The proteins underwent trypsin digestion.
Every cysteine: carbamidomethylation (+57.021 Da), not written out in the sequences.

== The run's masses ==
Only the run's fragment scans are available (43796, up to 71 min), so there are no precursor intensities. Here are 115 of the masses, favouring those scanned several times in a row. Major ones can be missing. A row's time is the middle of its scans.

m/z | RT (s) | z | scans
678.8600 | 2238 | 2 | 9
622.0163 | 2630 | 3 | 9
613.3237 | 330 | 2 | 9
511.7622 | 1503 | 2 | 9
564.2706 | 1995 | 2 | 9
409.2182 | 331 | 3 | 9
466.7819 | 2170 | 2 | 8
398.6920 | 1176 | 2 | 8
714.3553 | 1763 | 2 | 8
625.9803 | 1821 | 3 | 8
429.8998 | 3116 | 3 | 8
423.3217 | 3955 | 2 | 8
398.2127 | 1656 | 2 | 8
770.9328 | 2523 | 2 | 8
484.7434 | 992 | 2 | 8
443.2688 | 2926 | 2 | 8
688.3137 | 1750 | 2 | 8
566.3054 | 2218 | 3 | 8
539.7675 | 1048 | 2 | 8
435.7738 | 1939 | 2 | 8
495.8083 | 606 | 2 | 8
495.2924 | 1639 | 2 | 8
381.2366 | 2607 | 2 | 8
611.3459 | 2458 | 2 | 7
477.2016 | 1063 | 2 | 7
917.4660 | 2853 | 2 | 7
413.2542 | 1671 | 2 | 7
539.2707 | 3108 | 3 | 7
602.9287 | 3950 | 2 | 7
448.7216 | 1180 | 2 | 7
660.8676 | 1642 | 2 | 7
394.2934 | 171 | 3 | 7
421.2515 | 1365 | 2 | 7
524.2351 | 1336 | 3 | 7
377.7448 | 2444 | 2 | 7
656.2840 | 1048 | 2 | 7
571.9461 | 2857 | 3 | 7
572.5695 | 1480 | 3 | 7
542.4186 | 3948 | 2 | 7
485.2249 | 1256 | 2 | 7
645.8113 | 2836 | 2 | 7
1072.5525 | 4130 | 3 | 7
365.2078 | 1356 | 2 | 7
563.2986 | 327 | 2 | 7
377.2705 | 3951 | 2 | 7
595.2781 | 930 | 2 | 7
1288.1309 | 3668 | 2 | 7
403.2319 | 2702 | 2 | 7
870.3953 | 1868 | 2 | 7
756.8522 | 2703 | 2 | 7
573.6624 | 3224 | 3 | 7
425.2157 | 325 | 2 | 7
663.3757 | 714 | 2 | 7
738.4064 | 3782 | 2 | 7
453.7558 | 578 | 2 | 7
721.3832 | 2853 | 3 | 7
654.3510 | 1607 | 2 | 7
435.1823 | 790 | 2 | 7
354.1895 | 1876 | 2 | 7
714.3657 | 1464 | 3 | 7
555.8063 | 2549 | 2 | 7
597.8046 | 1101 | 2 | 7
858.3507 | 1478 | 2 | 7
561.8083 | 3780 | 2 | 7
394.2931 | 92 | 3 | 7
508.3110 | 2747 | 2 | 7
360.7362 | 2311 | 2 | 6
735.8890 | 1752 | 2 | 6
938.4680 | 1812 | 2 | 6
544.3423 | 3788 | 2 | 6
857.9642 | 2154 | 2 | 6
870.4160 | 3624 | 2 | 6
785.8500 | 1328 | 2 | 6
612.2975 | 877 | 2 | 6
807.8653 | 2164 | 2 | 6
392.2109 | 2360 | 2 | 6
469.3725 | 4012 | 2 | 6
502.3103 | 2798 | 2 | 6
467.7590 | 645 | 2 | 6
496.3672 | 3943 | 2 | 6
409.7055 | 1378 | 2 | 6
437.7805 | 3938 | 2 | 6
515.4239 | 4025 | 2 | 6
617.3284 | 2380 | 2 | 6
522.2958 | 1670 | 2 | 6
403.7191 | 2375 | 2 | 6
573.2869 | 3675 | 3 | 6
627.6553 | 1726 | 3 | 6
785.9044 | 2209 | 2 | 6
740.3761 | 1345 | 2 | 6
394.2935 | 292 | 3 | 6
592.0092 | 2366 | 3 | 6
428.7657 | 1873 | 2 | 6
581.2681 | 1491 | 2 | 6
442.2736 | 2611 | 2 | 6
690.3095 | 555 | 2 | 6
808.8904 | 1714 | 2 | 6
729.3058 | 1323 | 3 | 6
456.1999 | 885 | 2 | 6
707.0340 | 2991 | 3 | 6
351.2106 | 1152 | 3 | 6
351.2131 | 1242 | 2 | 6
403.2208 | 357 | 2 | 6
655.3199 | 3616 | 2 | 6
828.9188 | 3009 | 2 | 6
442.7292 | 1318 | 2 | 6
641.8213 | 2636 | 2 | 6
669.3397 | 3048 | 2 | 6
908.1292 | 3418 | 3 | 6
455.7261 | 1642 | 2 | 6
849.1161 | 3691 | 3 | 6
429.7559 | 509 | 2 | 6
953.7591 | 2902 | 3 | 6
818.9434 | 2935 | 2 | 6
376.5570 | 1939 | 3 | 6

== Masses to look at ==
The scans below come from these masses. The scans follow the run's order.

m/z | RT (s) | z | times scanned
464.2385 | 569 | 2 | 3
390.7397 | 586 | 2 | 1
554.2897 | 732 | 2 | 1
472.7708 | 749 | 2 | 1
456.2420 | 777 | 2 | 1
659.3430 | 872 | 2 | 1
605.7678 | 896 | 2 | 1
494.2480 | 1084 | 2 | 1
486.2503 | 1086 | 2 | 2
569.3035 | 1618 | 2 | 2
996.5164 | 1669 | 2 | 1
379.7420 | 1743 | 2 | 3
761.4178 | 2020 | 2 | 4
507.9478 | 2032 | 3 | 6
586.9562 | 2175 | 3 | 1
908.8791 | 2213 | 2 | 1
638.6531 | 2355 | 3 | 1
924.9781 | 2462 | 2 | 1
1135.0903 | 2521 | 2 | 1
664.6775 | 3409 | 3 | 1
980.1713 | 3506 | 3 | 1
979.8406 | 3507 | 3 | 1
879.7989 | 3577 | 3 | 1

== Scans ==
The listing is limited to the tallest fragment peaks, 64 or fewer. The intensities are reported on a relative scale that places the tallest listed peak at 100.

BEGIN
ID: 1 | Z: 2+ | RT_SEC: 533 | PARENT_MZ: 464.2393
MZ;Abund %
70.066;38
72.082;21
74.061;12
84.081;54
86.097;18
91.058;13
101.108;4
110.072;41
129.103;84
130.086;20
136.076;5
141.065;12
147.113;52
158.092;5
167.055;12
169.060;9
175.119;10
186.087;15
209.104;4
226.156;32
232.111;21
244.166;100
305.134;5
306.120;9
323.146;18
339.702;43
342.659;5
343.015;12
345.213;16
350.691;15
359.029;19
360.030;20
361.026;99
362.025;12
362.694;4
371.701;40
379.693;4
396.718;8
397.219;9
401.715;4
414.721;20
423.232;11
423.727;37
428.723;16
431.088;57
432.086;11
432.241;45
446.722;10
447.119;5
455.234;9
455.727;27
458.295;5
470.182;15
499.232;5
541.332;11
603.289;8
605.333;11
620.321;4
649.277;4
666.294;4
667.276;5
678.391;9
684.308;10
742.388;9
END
Best hit: ANHM[+15.9949]ITPK (0.99)
Peak identities: [(70.066, "imm(P)"), (74.061, "imm(T)"), (84.081, "imm(K-NH3)"), (86.097, "imm(L/I)"), (101.108, "imm(K)"), (110.072, "imm(H)"), (129.103, "y1-H2O"), (130.086, "y1-NH3"), (147.113, "y1"), (158.092, "a2"), (169.060, "b2-NH3"), (186.087, "b2"), (226.156, "y2-H2O"), (244.166, "y2"), (305.134, "b3-H2O"), (306.120, "b3-NH3"), (323.146, "b3"), (339.702, "y6-CH4SO++"), (342.659, "b6++"), (345.213, "y3"), (362.694, "y6-H2O++"), (371.701, "y6++"), (428.723, "y7++"), (432.241, "p-CH4SO++"), (455.234, "p-H2O++"), (455.727, "p-NH3++"), (458.295, "y4"), (470.182, "b4"), (499.232, "internal HM[+15.9949]IT"), (541.332, "y5-CH4SO"), (605.333, "y5"), (678.391, "y6-CH4SO"), (684.308, "b6"), (742.388, "y6")]

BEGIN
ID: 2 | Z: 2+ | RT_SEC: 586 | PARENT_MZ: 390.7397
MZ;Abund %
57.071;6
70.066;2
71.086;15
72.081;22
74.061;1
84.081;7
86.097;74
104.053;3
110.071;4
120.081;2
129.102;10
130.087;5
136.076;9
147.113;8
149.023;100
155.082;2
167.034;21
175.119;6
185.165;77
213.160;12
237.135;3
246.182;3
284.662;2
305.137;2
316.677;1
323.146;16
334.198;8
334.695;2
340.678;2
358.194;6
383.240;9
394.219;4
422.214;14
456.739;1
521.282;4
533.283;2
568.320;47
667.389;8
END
Best hit: no reliable match

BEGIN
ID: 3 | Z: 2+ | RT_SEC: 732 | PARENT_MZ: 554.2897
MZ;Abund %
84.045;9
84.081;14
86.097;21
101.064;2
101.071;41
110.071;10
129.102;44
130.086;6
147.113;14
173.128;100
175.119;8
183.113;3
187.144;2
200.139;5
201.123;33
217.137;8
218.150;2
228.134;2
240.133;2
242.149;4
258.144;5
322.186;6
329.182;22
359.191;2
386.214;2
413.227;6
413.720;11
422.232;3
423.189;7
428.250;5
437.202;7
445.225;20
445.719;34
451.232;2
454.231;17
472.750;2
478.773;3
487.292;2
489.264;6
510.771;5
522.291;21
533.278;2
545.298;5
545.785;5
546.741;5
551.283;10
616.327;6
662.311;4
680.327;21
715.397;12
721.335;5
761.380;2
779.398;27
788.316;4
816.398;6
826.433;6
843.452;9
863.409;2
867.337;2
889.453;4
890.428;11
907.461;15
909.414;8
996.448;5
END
Best hit: SLQVEKM[+15.9949]EK (0.99)
Peak identities: [(84.045, "imm(E-H2O)"), (84.081, "imm(K-NH3)"), (86.097, "imm(L/I)"), (101.071, "imm(Q)"), (129.102, "y1-H2O"), (130.086, "y1-NH3"), (147.113, "y1"), (173.128, "a2"), (183.113, "b2-H2O"), (200.139, "internal QV-CO"), (201.123, "b2"), (228.134, "internal QV"), (242.149, "internal LQ"), (258.144, "y2-H2O"), (329.182, "b3"), (359.191, "y3-CH4SO"), (422.232, "y7-CH4SO++"), (423.189, "y3"), (428.250, "b4"), (445.225, "y7-H2O++"), (445.719, "y7-NH3++"), (454.231, "y7++"), (478.773, "y8-CH4SO++"), (510.771, "y8++"), (522.291, "p-CH4SO++"), (533.278, "y4-H2O"), (551.283, "y4"), (616.327, "y5-CH4SO"), (662.311, "y5-H2O"), (680.327, "y5"), (715.397, "y6-CH4SO"), (761.380, "y6-H2O"), (779.398, "y6"), (843.452, "y7-CH4SO"), (889.453, "y7-H2O"), (890.428, "y7-NH3"), (907.461, "y7")]

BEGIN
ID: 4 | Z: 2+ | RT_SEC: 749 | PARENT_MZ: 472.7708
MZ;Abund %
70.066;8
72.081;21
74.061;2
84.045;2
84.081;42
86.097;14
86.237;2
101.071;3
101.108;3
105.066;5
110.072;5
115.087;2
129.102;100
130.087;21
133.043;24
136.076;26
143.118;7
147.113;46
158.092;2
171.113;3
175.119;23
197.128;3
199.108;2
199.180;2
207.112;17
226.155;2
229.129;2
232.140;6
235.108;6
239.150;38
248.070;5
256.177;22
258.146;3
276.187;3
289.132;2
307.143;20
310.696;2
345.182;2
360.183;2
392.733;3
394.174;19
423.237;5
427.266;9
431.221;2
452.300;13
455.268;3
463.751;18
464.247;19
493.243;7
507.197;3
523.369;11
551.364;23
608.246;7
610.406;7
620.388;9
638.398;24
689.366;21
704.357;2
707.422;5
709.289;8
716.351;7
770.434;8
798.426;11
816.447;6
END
Best hit: VRPVVSCK (0.99)
Peak identities: [(70.066, "imm(P)"), (72.081, "imm(V)"), (84.081, "imm(K-NH3)"), (101.108, "imm(K)"), (129.102, "y1-H2O"), (130.087, "y1-NH3"), (133.043, "imm(C(cam))"), (147.113, "y1"), (197.128, "internal PV"), (239.150, "b2-NH3"), (248.070, "internal SC"), (256.177, "b2"), (276.187, "b5++"), (289.132, "y2-H2O"), (307.143, "y2"), (310.696, "b6-H2O++"), (345.182, "y6++"), (394.174, "y3"), (423.237, "y7++"), (452.300, "b4"), (493.243, "y4"), (523.369, "a5"), (551.364, "b5"), (610.406, "a6"), (620.388, "b6-H2O"), (638.398, "b6"), (689.366, "y6"), (770.434, "a7"), (798.426, "b7")]

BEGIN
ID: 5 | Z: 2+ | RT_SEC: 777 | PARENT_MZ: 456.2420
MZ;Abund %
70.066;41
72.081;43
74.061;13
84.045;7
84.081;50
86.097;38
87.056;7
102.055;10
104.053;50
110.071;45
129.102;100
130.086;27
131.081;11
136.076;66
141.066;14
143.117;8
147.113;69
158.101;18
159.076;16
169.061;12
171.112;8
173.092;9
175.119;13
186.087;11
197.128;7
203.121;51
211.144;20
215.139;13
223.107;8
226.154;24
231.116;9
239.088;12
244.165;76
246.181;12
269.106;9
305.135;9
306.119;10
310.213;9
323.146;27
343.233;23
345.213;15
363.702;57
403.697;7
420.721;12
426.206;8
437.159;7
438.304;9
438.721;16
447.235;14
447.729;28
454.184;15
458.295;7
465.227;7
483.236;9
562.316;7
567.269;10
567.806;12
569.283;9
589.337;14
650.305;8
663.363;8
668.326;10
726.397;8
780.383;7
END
Compared with scan 1, this peptide measures about 15.99 Da lighter. Shared peaks include that scan's b2, b3, y1, y2, y3 and y4. Shifted by that mass, divided by the ion's charge: scan 1's b4 to 454.184, y5 to 589.337, y6 to 726.397, y6++ to 363.702, y7++ to 420.721.
Best hit: ANHMITPK (0.99)
Peak identities: [(70.066, "imm(P)"), (74.061, "imm(T)"), (84.081, "imm(K-NH3)"), (86.097, "imm(L/I)"), (87.056, "imm(N)"), (104.053, "imm(M)"), (110.071, "imm(H)"), (129.102, "y1-H2O"), (130.086, "y1-NH3"), (147.113, "y1"), (169.061, "b2-NH3"), (186.087, "b2"), (197.128, "internal IT-H2O"), (215.139, "internal IT"), (226.154, "y2-H2O"), (244.165, "y2"), (269.106, "internal HM"), (305.135, "b3-H2O"), (306.119, "b3-NH3"), (323.146, "b3"), (345.213, "y3"), (363.702, "y6++"), (420.721, "y7++"), (437.159, "b4-NH3"), (447.235, "p-H2O++"), (447.729, "p-NH3++"), (454.184, "b4"), (458.295, "y4"), (483.236, "internal HMIT"), (567.269, "b5"), (589.337, "y5"), (650.305, "b6-H2O"), (726.397, "y6")]

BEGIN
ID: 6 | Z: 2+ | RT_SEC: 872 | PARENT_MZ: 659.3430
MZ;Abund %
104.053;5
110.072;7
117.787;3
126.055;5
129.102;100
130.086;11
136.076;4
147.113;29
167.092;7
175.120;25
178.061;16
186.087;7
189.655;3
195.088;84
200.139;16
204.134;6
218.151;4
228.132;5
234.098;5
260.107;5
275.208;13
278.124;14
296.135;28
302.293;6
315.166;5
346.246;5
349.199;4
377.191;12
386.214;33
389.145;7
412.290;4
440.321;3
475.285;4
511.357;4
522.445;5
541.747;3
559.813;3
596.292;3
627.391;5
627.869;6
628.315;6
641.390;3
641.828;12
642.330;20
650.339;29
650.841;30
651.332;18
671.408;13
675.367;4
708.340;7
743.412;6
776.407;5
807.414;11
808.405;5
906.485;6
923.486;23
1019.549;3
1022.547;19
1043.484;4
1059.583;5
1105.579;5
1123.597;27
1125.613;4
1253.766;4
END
Best hit: GHTVFTAEEAKK (0.99)
Peak identities: [(110.072, "imm(H)"), (129.102, "y1-H2O"), (130.086, "y1-NH3"), (147.113, "y1"), (167.092, "a2"), (195.088, "b2"), (200.139, "internal AK"), (275.208, "y2"), (278.124, "b3-H2O"), (296.135, "b3"), (346.246, "y3"), (377.191, "b4-H2O"), (475.285, "y4"), (650.339, "p-H2O++"), (650.841, "p-NH3++"), (675.367, "y6"), (776.407, "y7"), (923.486, "y8"), (1022.547, "y9"), (1043.484, "b10"), (1105.579, "y10-H2O"), (1123.597, "y10")]

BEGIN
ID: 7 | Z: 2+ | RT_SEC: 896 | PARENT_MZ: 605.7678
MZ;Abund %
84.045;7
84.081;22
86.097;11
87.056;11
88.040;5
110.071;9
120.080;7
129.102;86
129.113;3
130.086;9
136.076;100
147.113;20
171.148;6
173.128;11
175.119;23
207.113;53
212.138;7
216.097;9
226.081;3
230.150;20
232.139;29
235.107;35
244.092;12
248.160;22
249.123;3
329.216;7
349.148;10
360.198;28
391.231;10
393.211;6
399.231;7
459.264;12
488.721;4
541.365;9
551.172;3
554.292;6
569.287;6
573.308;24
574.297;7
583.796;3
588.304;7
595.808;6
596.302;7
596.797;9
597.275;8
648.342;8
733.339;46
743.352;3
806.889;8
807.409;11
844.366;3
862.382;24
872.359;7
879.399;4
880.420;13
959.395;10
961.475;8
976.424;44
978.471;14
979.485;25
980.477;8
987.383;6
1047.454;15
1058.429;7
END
Best hit: YANECNVQGR (0.99)
Peak identities: [(84.045, "imm(E-H2O)"), (87.056, "imm(N)"), (129.113, "imm(R)"), (136.076, "imm(Y)"), (175.119, "y1"), (207.113, "a2"), (216.097, "internal NE-CO"), (226.081, "internal NE-H2O"), (232.139, "y2"), (235.107, "b2"), (244.092, "internal NE"), (349.148, "b3"), (360.198, "y3"), (459.264, "y4"), (488.721, "y8++"), (573.308, "y5"), (733.339, "y6"), (844.366, "y7-H2O"), (862.382, "y7"), (959.395, "y8-NH3"), (976.424, "y8"), (1047.454, "y9")]

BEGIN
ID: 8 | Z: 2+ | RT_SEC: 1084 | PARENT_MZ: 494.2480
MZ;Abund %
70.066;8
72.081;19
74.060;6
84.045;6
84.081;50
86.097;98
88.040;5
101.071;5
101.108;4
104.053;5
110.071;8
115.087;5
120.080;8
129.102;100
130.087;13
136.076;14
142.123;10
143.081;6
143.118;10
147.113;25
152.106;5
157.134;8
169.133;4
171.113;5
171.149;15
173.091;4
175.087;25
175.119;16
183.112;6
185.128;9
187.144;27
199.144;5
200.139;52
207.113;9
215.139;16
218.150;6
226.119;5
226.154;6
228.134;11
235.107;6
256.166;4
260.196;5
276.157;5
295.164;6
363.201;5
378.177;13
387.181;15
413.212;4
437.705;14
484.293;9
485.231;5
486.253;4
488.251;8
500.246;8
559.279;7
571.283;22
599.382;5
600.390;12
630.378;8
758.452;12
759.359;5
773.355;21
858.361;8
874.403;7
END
Best hit: LTW[+15.9949]ASHEK (0.90)
Peak identities: [(74.060, "imm(T)"), (84.045, "imm(E-H2O)"), (84.081, "imm(K-NH3)"), (86.097, "imm(L/I)"), (101.108, "imm(K)"), (110.071, "imm(H)"), (129.102, "y1-H2O"), (130.087, "y1-NH3"), (147.113, "y1"), (187.144, "a2"), (215.139, "b2"), (276.157, "y2"), (378.177, "y6-H2O++"), (387.181, "y6++"), (413.212, "y3"), (437.705, "y7++"), (488.251, "b4"), (500.246, "y4"), (571.283, "y5"), (773.355, "y6"), (874.403, "y7")]

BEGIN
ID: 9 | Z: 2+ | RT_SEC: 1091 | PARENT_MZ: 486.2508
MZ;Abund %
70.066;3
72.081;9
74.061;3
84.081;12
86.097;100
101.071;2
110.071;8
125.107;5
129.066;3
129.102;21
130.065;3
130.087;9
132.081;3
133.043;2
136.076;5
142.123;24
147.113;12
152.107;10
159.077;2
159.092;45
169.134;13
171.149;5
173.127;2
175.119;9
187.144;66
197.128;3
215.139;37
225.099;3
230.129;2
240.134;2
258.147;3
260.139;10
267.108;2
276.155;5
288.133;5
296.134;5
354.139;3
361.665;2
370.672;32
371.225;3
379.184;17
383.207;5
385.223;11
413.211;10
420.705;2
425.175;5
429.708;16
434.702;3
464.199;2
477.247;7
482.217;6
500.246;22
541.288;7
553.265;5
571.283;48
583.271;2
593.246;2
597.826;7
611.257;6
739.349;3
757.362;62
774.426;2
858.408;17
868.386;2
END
Against scan 8, the neutral mass is about 15.99 Da lighter. Shared peaks include that scan's b2, y1, y2, y3, y4 and y5. Moved by the same mass, divided by the ion's charge: scan 8's y6 to 757.362, y6++ to 379.184, y7 to 858.408, y7++ to 429.708.
Best hit: LTWASHEK (0.99)
Peak identities: [(74.061, "imm(T)"), (84.081, "imm(K-NH3)"), (86.097, "imm(L/I)"), (110.071, "imm(H)"), (129.102, "y1-H2O"), (130.087, "y1-NH3"), (147.113, "y1"), (159.077, "internal AS"), (159.092, "imm(W)"), (187.144, "a2"), (197.128, "b2-H2O"), (215.139, "b2"), (225.099, "internal SH"), (258.147, "y2-H2O"), (260.139, "internal TW-CO"), (267.108, "internal HE"), (276.155, "y2"), (288.133, "internal TW"), (296.134, "internal ASH"), (354.139, "internal SHE"), (370.672, "y6-NH3++"), (379.184, "y6++"), (383.207, "b3-H2O"), (413.211, "y3"), (420.705, "y7-H2O++"), (425.175, "internal ASHE"), (429.708, "y7++"), (477.247, "p-H2O++"), (482.217, "internal WASH"), (500.246, "y4"), (571.283, "y5"), (739.349, "y6-H2O"), (757.362, "y6"), (858.408, "y7")]

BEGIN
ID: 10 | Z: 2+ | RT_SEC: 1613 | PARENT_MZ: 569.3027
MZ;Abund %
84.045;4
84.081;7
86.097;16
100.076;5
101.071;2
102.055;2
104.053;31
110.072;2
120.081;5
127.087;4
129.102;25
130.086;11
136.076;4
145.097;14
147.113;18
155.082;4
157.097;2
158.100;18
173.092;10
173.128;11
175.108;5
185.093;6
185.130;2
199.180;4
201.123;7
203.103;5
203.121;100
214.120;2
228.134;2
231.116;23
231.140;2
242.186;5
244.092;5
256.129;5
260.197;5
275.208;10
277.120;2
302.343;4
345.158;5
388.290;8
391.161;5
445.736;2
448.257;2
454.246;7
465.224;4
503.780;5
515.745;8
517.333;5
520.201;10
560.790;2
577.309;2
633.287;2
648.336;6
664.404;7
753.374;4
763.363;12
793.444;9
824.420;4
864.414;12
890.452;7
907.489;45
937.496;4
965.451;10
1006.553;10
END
Best hit: MVNEFEIKK (0.99)
Peak identities: [(84.045, "imm(E-H2O)"), (84.081, "imm(K-NH3)"), (86.097, "imm(L/I)"), (102.055, "imm(E)"), (104.053, "imm(M)"), (120.081, "imm(F)"), (129.102, "y1-H2O"), (130.086, "y1-NH3"), (147.113, "y1"), (203.121, "a2"), (214.120, "internal VN"), (231.116, "b2"), (242.186, "internal IK"), (244.092, "internal NE"), (275.208, "y2"), (277.120, "internal EF"), (345.158, "b3"), (388.290, "y3"), (391.161, "internal NEF"), (445.736, "y7-NH3++"), (454.246, "y7++"), (503.780, "y8++"), (517.333, "y4"), (520.201, "internal NEFE"), (560.790, "p-NH3++"), (664.404, "y5"), (793.444, "y6"), (890.452, "y7-NH3"), (907.489, "y7"), (1006.553, "y8")]

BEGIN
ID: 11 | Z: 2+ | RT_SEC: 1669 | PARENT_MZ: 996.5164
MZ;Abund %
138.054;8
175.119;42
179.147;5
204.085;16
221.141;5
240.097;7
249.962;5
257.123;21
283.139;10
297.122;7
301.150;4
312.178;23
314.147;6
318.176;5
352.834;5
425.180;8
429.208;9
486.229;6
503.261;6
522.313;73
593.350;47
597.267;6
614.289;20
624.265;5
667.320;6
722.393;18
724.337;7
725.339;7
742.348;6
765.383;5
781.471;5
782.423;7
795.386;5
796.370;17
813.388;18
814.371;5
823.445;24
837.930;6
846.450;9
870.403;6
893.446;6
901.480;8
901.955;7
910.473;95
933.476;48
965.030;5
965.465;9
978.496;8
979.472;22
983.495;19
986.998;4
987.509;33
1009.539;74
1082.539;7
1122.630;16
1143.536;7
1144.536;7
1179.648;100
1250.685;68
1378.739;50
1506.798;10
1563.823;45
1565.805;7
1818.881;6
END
Best hit: ATQQGQQAGIVSTEAPIHR (0.99)
Peak identities: [(175.119, "y1"), (257.123, "internal QQ"), (283.139, "b3-H2O"), (301.150, "b3"), (312.178, "y2"), (314.147, "internal QQG"), (429.208, "b4"), (486.229, "b5"), (522.313, "y4"), (593.350, "y5"), (597.267, "b6-NH3"), (614.289, "b6"), (722.393, "y6"), (724.337, "b7-H2O"), (742.348, "b7"), (782.423, "y15++"), (795.386, "b8-H2O"), (813.388, "b8"), (823.445, "y7"), (837.930, "y16-NH3++"), (846.450, "y16++"), (870.403, "b9"), (893.446, "y8-NH3"), (901.480, "y17-H2O++"), (901.955, "y17-NH3++"), (910.473, "y8"), (965.465, "b10-H2O"), (983.495, "b10"), (987.509, "p-H2O++"), (1009.539, "y9"), (1122.630, "y10"), (1179.648, "y11"), (1250.685, "y12"), (1378.739, "y13"), (1506.798, "y14"), (1563.823, "y15")]

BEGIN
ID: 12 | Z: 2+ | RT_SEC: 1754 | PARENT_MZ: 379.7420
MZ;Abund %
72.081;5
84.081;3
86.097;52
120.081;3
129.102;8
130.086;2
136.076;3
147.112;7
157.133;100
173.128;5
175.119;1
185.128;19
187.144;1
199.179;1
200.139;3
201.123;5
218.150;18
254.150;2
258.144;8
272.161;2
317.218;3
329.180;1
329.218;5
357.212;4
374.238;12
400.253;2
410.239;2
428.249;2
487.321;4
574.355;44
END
Best hit: AISLGVAK (0.99)
Peak identities: [(72.081, "imm(V)"), (84.081, "imm(K-NH3)"), (86.097, "imm(L/I)"), (129.102, "y1-H2O"), (130.086, "y1-NH3"), (147.112, "y1"), (157.133, "a2"), (185.128, "b2"), (200.139, "y2-H2O"), (201.123, "y2-NH3"), (218.150, "y2"), (254.150, "b3-H2O"), (258.144, "internal SLG"), (272.161, "b3"), (317.218, "y3"), (357.212, "y4-NH3"), (374.238, "y4"), (487.321, "y5"), (574.355, "y6")]

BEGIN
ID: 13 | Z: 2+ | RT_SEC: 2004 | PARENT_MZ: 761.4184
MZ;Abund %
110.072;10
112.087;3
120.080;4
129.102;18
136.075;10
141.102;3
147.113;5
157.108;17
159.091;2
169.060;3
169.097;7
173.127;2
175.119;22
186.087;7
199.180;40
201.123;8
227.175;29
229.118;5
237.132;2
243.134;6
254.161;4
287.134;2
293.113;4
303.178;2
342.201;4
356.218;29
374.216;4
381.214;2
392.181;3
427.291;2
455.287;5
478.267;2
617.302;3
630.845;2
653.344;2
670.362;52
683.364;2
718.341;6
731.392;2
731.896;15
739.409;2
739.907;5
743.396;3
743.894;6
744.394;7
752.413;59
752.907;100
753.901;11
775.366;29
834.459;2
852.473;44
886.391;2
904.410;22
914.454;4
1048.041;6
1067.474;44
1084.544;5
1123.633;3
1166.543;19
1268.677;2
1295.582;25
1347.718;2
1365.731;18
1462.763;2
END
Best hit: RPAIWIDTGIHSR (0.99)
Peak identities: [(110.072, "imm(H)"), (112.087, "imm(R-NH3)"), (141.102, "internal PA-CO"), (157.108, "y1-H2O"), (159.091, "imm(W)"), (169.097, "internal PA"), (175.119, "y1"), (201.123, "internal ID-CO"), (229.118, "internal ID"), (237.132, "b2-NH3"), (254.161, "b2"), (630.845, "b11++"), (670.362, "y6"), (683.364, "y12++"), (752.413, "p-H2O++"), (752.907, "p-NH3++"), (834.459, "b7-H2O"), (852.473, "b7"), (1084.544, "y9"), (1123.633, "b10"), (1268.677, "y11"), (1347.718, "b12"), (1365.731, "y12")]

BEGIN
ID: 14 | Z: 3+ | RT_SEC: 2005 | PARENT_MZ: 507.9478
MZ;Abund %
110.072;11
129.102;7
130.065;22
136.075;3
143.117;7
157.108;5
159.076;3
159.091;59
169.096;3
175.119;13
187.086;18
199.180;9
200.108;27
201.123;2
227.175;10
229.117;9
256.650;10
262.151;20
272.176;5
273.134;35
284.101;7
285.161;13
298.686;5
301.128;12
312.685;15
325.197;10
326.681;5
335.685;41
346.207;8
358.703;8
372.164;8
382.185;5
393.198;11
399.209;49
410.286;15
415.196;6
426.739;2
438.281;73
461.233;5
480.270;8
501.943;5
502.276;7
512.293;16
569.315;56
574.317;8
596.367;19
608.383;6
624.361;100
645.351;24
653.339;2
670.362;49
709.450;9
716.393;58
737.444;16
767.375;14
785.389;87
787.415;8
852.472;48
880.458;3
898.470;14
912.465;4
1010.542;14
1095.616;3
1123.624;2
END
The same neutral mass as scan 13, in a different charge state and at about the same time. Recurring here: that scan's b7, b10, y1 and y6.
Best hit: RPAIWIDTGIHSR (0.99)
Peak identities: [(110.072, "imm(H)"), (157.108, "y1-H2O"), (159.076, "internal TG"), (159.091, "imm(W)"), (169.096, "internal PA"), (175.119, "y1"), (200.108, "y3++"), (201.123, "internal ID-CO"), (229.117, "internal ID"), (256.650, "y4++"), (262.151, "y2"), (285.161, "y5++"), (312.685, "b5++"), (325.197, "b3"), (326.681, "y6-H2O++"), (335.685, "y6++"), (382.185, "y3-NH3"), (393.198, "y7++"), (399.209, "y3"), (410.286, "a4"), (415.196, "internal WID"), (426.739, "b7++"), (438.281, "b4"), (501.943, "p-H2O+++"), (502.276, "p-NH3+++"), (512.293, "y4"), (569.315, "y5"), (596.367, "a5"), (624.361, "b5"), (653.339, "y6-NH3"), (670.362, "y6"), (709.450, "a6"), (737.444, "b6"), (767.375, "y7-H2O"), (785.389, "y7"), (852.472, "b7"), (880.458, "y8-H2O"), (898.470, "y8"), (1010.542, "b9"), (1123.624, "b10")]
Apparently also in the isolation window: NWAAIDAGAK, 2+, precursor 508.76. Ions: b2 301.128, y4 346.207, b3 372.164, y5 461.233, y6 574.317, y7 645.351, y8 716.393

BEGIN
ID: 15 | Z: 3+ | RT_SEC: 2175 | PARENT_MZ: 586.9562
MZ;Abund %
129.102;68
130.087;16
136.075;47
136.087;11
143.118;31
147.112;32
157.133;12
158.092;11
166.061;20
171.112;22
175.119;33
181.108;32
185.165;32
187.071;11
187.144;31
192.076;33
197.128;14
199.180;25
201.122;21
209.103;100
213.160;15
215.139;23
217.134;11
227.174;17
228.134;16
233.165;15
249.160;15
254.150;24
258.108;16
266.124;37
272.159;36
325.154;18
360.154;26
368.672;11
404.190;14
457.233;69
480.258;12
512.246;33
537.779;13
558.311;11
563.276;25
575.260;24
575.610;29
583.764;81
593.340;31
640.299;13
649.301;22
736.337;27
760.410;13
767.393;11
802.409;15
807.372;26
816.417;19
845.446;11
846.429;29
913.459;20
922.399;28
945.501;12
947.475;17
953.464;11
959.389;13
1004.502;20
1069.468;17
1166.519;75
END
Best hit: AHGITLPFDASHSYSR (0.99)
Peak identities: [(136.075, "imm(Y)"), (158.092, "y1-NH3"), (175.119, "y1"), (181.108, "a2"), (187.071, "internal DA"), (187.144, "internal IT-CO"), (197.128, "internal IT-H2O"), (209.103, "b2"), (215.139, "internal IT"), (254.150, "internal GIT-H2O"), (266.124, "b3"), (272.159, "internal GIT"), (325.154, "y5++"), (360.154, "y6-NH3++"), (368.672, "y6++"), (404.190, "y7++"), (480.258, "b5"), (512.246, "y4"), (563.276, "y15+++"), (583.764, "y10++"), (593.340, "b6"), (649.301, "y5"), (736.337, "y6"), (807.372, "y7"), (922.399, "y8"), (1069.468, "y9"), (1166.519, "y10")]
Apparently also in the isolation window: GLGTDDNTLIR, 2+, precursor 587.81. Ions: b2 171.112, b3 228.134, y7 846.429, y8 947.475, y9 1004.502

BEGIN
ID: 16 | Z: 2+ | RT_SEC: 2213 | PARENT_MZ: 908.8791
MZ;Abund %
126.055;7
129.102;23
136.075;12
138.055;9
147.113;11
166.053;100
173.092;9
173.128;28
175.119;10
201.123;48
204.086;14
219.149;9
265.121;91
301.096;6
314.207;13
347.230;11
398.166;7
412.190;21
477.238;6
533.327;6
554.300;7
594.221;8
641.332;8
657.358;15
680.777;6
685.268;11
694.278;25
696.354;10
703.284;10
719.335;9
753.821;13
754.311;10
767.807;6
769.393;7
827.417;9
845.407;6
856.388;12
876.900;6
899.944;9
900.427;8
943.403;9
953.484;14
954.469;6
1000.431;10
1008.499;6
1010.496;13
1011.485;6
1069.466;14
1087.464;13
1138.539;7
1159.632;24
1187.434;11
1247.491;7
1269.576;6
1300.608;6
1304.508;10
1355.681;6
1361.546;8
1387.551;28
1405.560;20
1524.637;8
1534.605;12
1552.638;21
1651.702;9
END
Best hit: TVLMNHCSGSCGTFVM[+15.9949] (0.99)
Peak identities: [(166.053, "y1"), (173.128, "a2"), (201.123, "b2"), (265.121, "y2"), (314.207, "b3"), (412.190, "y3"), (694.278, "b13-H2O++"), (696.354, "b6"), (703.284, "b13++"), (767.807, "b14-H2O++"), (856.388, "b7"), (943.403, "b8"), (1000.431, "b9"), (1069.466, "b10-H2O"), (1087.464, "b10"), (1247.491, "b11"), (1304.508, "b12"), (1387.551, "b13-H2O"), (1405.560, "b13"), (1524.637, "a14"), (1534.605, "b14-H2O"), (1552.638, "b14"), (1651.702, "b15")]

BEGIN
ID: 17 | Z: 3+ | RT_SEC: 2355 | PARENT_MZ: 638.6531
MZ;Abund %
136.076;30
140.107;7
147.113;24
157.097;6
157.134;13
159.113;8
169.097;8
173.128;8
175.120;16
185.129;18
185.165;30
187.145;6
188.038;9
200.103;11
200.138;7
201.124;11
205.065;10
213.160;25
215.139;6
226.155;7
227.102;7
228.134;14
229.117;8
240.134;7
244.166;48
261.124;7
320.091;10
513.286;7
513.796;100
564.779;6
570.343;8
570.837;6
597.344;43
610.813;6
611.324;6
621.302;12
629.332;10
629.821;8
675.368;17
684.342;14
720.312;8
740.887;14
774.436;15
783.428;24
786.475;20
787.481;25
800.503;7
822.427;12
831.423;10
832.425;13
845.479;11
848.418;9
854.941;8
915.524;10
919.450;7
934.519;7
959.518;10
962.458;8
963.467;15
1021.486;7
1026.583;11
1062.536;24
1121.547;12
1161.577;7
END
Best hit: GM[+15.9949]DIIFVTTAKTDEEAR selected as M+1 (0.90)
Peak identities: [(175.120, "y1"), (205.065, "b2"), (320.091, "b3"), (610.813, "y11++"), (629.332, "b6-CH4SO"), (684.342, "y12++"), (720.312, "y6"), (740.887, "y13++"), (848.418, "y7"), (854.941, "y15++"), (919.450, "y8"), (1121.547, "y10")]

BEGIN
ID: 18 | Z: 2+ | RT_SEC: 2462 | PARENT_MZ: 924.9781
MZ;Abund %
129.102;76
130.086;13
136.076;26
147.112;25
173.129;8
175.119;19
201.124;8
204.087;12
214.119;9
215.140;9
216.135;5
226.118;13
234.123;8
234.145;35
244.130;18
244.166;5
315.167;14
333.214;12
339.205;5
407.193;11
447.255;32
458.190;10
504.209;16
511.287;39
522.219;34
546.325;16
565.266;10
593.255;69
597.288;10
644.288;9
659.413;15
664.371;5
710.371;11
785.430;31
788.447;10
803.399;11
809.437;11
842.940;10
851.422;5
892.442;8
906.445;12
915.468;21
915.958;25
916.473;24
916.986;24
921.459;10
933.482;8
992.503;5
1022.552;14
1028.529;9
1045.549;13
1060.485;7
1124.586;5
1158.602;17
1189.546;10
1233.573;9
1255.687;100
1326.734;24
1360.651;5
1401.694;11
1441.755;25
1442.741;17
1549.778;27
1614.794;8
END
Best hit: YDKDAPLQEELVNVSK selected as M+1 (0.99)
Peak identities: [(129.102, "y1-H2O"), (130.086, "y1-NH3"), (136.076, "imm(Y)"), (147.112, "y1"), (214.119, "internal VN"), (216.135, "y2-H2O"), (234.145, "y2"), (244.130, "internal DK"), (315.167, "internal KDA"), (333.214, "y3"), (339.205, "internal PLQ"), (407.193, "b3"), (447.255, "y4"), (504.209, "b4-H2O"), (522.219, "b4"), (546.325, "y5"), (593.255, "b5"), (597.288, "internal PLQEE"), (659.413, "y6"), (710.371, "internal PLQEEL"), (785.430, "y14++"), (788.447, "y7"), (803.399, "b7"), (842.940, "y15++"), (851.422, "b15++"), (915.468, "p-H2O++"), (915.958, "p-NH3++"), (1028.529, "y9-NH3"), (1045.549, "y9"), (1060.485, "b9"), (1189.546, "b10"), (1255.687, "y11"), (1326.734, "y12"), (1401.694, "b12"), (1441.755, "y13"), (1614.794, "b14")]

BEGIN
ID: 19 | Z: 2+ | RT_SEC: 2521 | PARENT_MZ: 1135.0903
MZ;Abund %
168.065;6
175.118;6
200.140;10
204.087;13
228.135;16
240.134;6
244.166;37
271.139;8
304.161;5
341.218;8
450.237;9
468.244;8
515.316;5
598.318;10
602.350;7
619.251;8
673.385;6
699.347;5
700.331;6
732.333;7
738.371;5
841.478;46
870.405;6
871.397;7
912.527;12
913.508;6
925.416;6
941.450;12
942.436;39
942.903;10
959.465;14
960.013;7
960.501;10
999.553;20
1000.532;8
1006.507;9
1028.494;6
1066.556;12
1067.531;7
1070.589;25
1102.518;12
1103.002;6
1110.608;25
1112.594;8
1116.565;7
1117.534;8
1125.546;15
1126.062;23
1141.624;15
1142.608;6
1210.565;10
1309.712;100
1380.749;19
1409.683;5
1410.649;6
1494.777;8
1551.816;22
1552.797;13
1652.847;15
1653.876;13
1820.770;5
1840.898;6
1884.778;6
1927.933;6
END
Best hit: QVLSGMTGNAPAAASAPAASTGIPK selected as M+1 (0.99)
Peak identities: [(200.140, "a2"), (228.135, "b2"), (240.134, "internal APA"), (244.166, "y2"), (341.218, "b3"), (468.244, "b5-NH3"), (515.316, "y5"), (598.318, "y14-NH3++"), (602.350, "y6"), (673.385, "y7"), (699.347, "b7-H2O"), (700.331, "b7-NH3"), (841.478, "y9"), (870.405, "b9-H2O"), (871.397, "b9-NH3"), (912.527, "y10"), (941.450, "b10-H2O"), (942.436, "b10-NH3"), (959.465, "b10"), (999.553, "y11"), (1070.589, "y12"), (1126.062, "p-NH3++"), (1141.624, "y13"), (1309.712, "y15"), (1380.749, "y16"), (1409.683, "b16-H2O"), (1410.649, "b16-NH3"), (1494.777, "y17"), (1551.816, "y18"), (1652.847, "y19"), (1840.898, "y21"), (1927.933, "y22")]

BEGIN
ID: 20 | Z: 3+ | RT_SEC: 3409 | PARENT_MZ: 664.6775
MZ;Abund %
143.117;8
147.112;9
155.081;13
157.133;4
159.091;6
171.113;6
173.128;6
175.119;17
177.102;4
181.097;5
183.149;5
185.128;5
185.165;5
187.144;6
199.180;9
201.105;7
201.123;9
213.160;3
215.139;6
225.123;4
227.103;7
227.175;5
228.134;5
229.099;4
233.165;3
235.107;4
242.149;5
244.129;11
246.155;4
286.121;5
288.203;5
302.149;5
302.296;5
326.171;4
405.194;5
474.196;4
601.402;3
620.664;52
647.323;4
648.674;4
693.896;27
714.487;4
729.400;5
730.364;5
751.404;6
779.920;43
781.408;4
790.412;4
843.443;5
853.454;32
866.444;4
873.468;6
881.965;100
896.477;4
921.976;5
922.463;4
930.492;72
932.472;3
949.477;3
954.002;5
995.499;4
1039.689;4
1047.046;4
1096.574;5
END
Best hit: MPGFGDTNWRDIISILR selected as M+1 (0.99)
Peak identities: [(155.081, "internal PG"), (159.091, "imm(W)"), (173.128, "internal IS-CO"), (175.119, "y1"), (199.180, "internal II-CO"), (201.105, "a2"), (201.123, "internal IS"), (227.175, "internal II"), (229.099, "b2"), (286.121, "b3"), (288.203, "y2"), (302.149, "internal PGF"), (474.196, "internal PGFGD"), (601.402, "y5"), (620.664, "y16+++"), (693.896, "y11++"), (714.487, "y6"), (751.404, "y12++"), (779.920, "y13++"), (853.454, "y14++"), (881.965, "y15++"), (921.976, "y16-NH3++"), (930.492, "y16++")]

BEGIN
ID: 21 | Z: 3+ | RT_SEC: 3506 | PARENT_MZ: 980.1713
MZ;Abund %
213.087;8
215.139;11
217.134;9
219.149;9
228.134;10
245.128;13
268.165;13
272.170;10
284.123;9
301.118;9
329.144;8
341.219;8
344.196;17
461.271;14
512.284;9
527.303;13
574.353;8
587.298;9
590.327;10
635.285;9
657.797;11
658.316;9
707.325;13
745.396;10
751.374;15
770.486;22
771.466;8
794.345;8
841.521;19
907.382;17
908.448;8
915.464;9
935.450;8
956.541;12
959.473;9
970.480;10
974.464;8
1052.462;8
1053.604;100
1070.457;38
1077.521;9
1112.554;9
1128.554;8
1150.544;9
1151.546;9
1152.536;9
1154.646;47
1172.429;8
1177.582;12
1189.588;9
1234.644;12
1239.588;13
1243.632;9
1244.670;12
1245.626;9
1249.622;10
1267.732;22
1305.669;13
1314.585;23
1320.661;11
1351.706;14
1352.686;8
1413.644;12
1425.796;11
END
Best hit: VFSDWSNAYPFVVSAITPDAPVITNVK selected as M+1 (0.99)
Peak identities: [(213.087, "internal PD"), (215.139, "internal IT"), (217.134, "internal PF-CO"), (219.149, "a2"), (245.128, "internal PF"), (268.165, "internal APV"), (284.123, "internal PDA"), (344.196, "internal PFV"), (461.271, "y4"), (527.303, "y10++"), (574.353, "y5"), (635.285, "b5"), (770.486, "y7"), (841.521, "y8"), (907.382, "b8"), (956.541, "y9"), (1052.462, "b9-H2O"), (1053.604, "y10"), (1070.457, "b9"), (1154.646, "y11"), (1267.732, "y12"), (1314.585, "b11"), (1413.644, "b12"), (1425.796, "y14")]

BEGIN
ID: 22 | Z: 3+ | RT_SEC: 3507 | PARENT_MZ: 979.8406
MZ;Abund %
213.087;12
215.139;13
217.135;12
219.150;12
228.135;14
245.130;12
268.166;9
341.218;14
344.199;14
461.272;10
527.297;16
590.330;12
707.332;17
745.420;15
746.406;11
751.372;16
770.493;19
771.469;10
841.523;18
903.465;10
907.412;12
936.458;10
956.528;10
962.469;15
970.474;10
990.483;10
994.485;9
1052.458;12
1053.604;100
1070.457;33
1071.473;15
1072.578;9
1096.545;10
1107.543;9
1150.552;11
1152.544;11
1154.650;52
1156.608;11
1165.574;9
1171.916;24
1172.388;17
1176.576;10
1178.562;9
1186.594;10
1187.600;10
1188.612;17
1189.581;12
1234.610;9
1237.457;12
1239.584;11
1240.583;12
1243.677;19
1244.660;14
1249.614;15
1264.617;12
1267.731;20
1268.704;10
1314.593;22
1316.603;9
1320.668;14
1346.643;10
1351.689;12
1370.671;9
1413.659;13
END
Best hit: VFSDWSNAYPFVVSAITPDAPVITNVK (0.90)
Peak identities: [(219.150, "a2"), (268.166, "internal APV"), (344.199, "internal PFV"), (461.272, "y4"), (527.297, "y10++"), (770.493, "y7"), (841.523, "y8"), (907.412, "b8"), (956.528, "y9"), (1052.458, "b9-H2O"), (1053.604, "y10"), (1070.457, "b9"), (1154.650, "y11"), (1267.731, "y12"), (1314.593, "b11"), (1413.659, "b12")]

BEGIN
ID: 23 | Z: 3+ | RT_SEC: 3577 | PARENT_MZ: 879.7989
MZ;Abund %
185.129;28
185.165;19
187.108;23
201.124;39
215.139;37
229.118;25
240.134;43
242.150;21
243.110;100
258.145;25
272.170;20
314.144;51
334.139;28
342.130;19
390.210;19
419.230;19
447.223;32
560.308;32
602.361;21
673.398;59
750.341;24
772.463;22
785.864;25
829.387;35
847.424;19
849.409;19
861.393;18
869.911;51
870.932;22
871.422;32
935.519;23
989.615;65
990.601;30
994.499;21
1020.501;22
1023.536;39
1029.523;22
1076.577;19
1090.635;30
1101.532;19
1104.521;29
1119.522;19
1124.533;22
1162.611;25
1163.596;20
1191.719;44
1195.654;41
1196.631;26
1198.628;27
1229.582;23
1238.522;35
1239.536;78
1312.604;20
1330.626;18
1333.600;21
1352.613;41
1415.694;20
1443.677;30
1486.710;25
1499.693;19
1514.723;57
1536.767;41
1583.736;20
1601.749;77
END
Best hit: GGQAGDIEVAAINDLTTPATLAYLLK + a sodium ion in place of a proton (+21.982 Da) (site open) (0.30)
Peak identities: [(243.110, "b3"), (314.144, "b4"), (935.519, "y18-H2O++"), (989.615, "y9"), (1076.577, "y20++"), (1090.635, "y10"), (1104.521, "b12"), (1162.611, "y22++"), (1191.719, "y11"), (1333.600, "b14")]

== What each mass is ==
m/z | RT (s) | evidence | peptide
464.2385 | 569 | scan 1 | ANHM[+15.9949]ITPK
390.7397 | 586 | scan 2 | unknown
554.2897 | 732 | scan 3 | SLQVEKM[+15.9949]EK
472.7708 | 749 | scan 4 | VRPVVSCK
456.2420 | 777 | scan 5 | ANHMITPK
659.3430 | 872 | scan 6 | GHTVFTAEEAKK
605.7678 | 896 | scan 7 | YANECNVQGR
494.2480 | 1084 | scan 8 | LTW[+15.9949]ASHEK
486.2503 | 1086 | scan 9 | LTWASHEK
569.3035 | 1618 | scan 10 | MVNEFEIKK
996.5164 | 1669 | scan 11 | ATQQGQQAGIVSTEAPIHR
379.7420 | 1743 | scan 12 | AISLGVAK
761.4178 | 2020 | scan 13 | RPAIWIDTGIHSR
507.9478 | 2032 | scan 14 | RPAIWIDTGIHSR
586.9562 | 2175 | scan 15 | AHGITLPFDASHSYSR
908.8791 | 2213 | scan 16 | TVLMNHCSGSCGTFVM[+15.9949]
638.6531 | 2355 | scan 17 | GM[+15.9949]DIIFVTTAKTDEEAR selected as M+1
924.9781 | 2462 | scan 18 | YDKDAPLQEELVNVSK selected as M+1
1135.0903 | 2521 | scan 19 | QVLSGMTGNAPAAASAPAASTGIPK selected as M+1
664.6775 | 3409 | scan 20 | MPGFGDTNWRDIISILR selected as M+1
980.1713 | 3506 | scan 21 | VFSDWSNAYPFVVSAITPDAPVITNVK selected as M+1
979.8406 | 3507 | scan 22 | VFSDWSNAYPFVVSAITPDAPVITNVK
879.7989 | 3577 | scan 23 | GGQAGDIEVAAINDLTTPATLAYLLK + a sodium ion in place of a proton (+21.982 Da) (site open) (only a guess)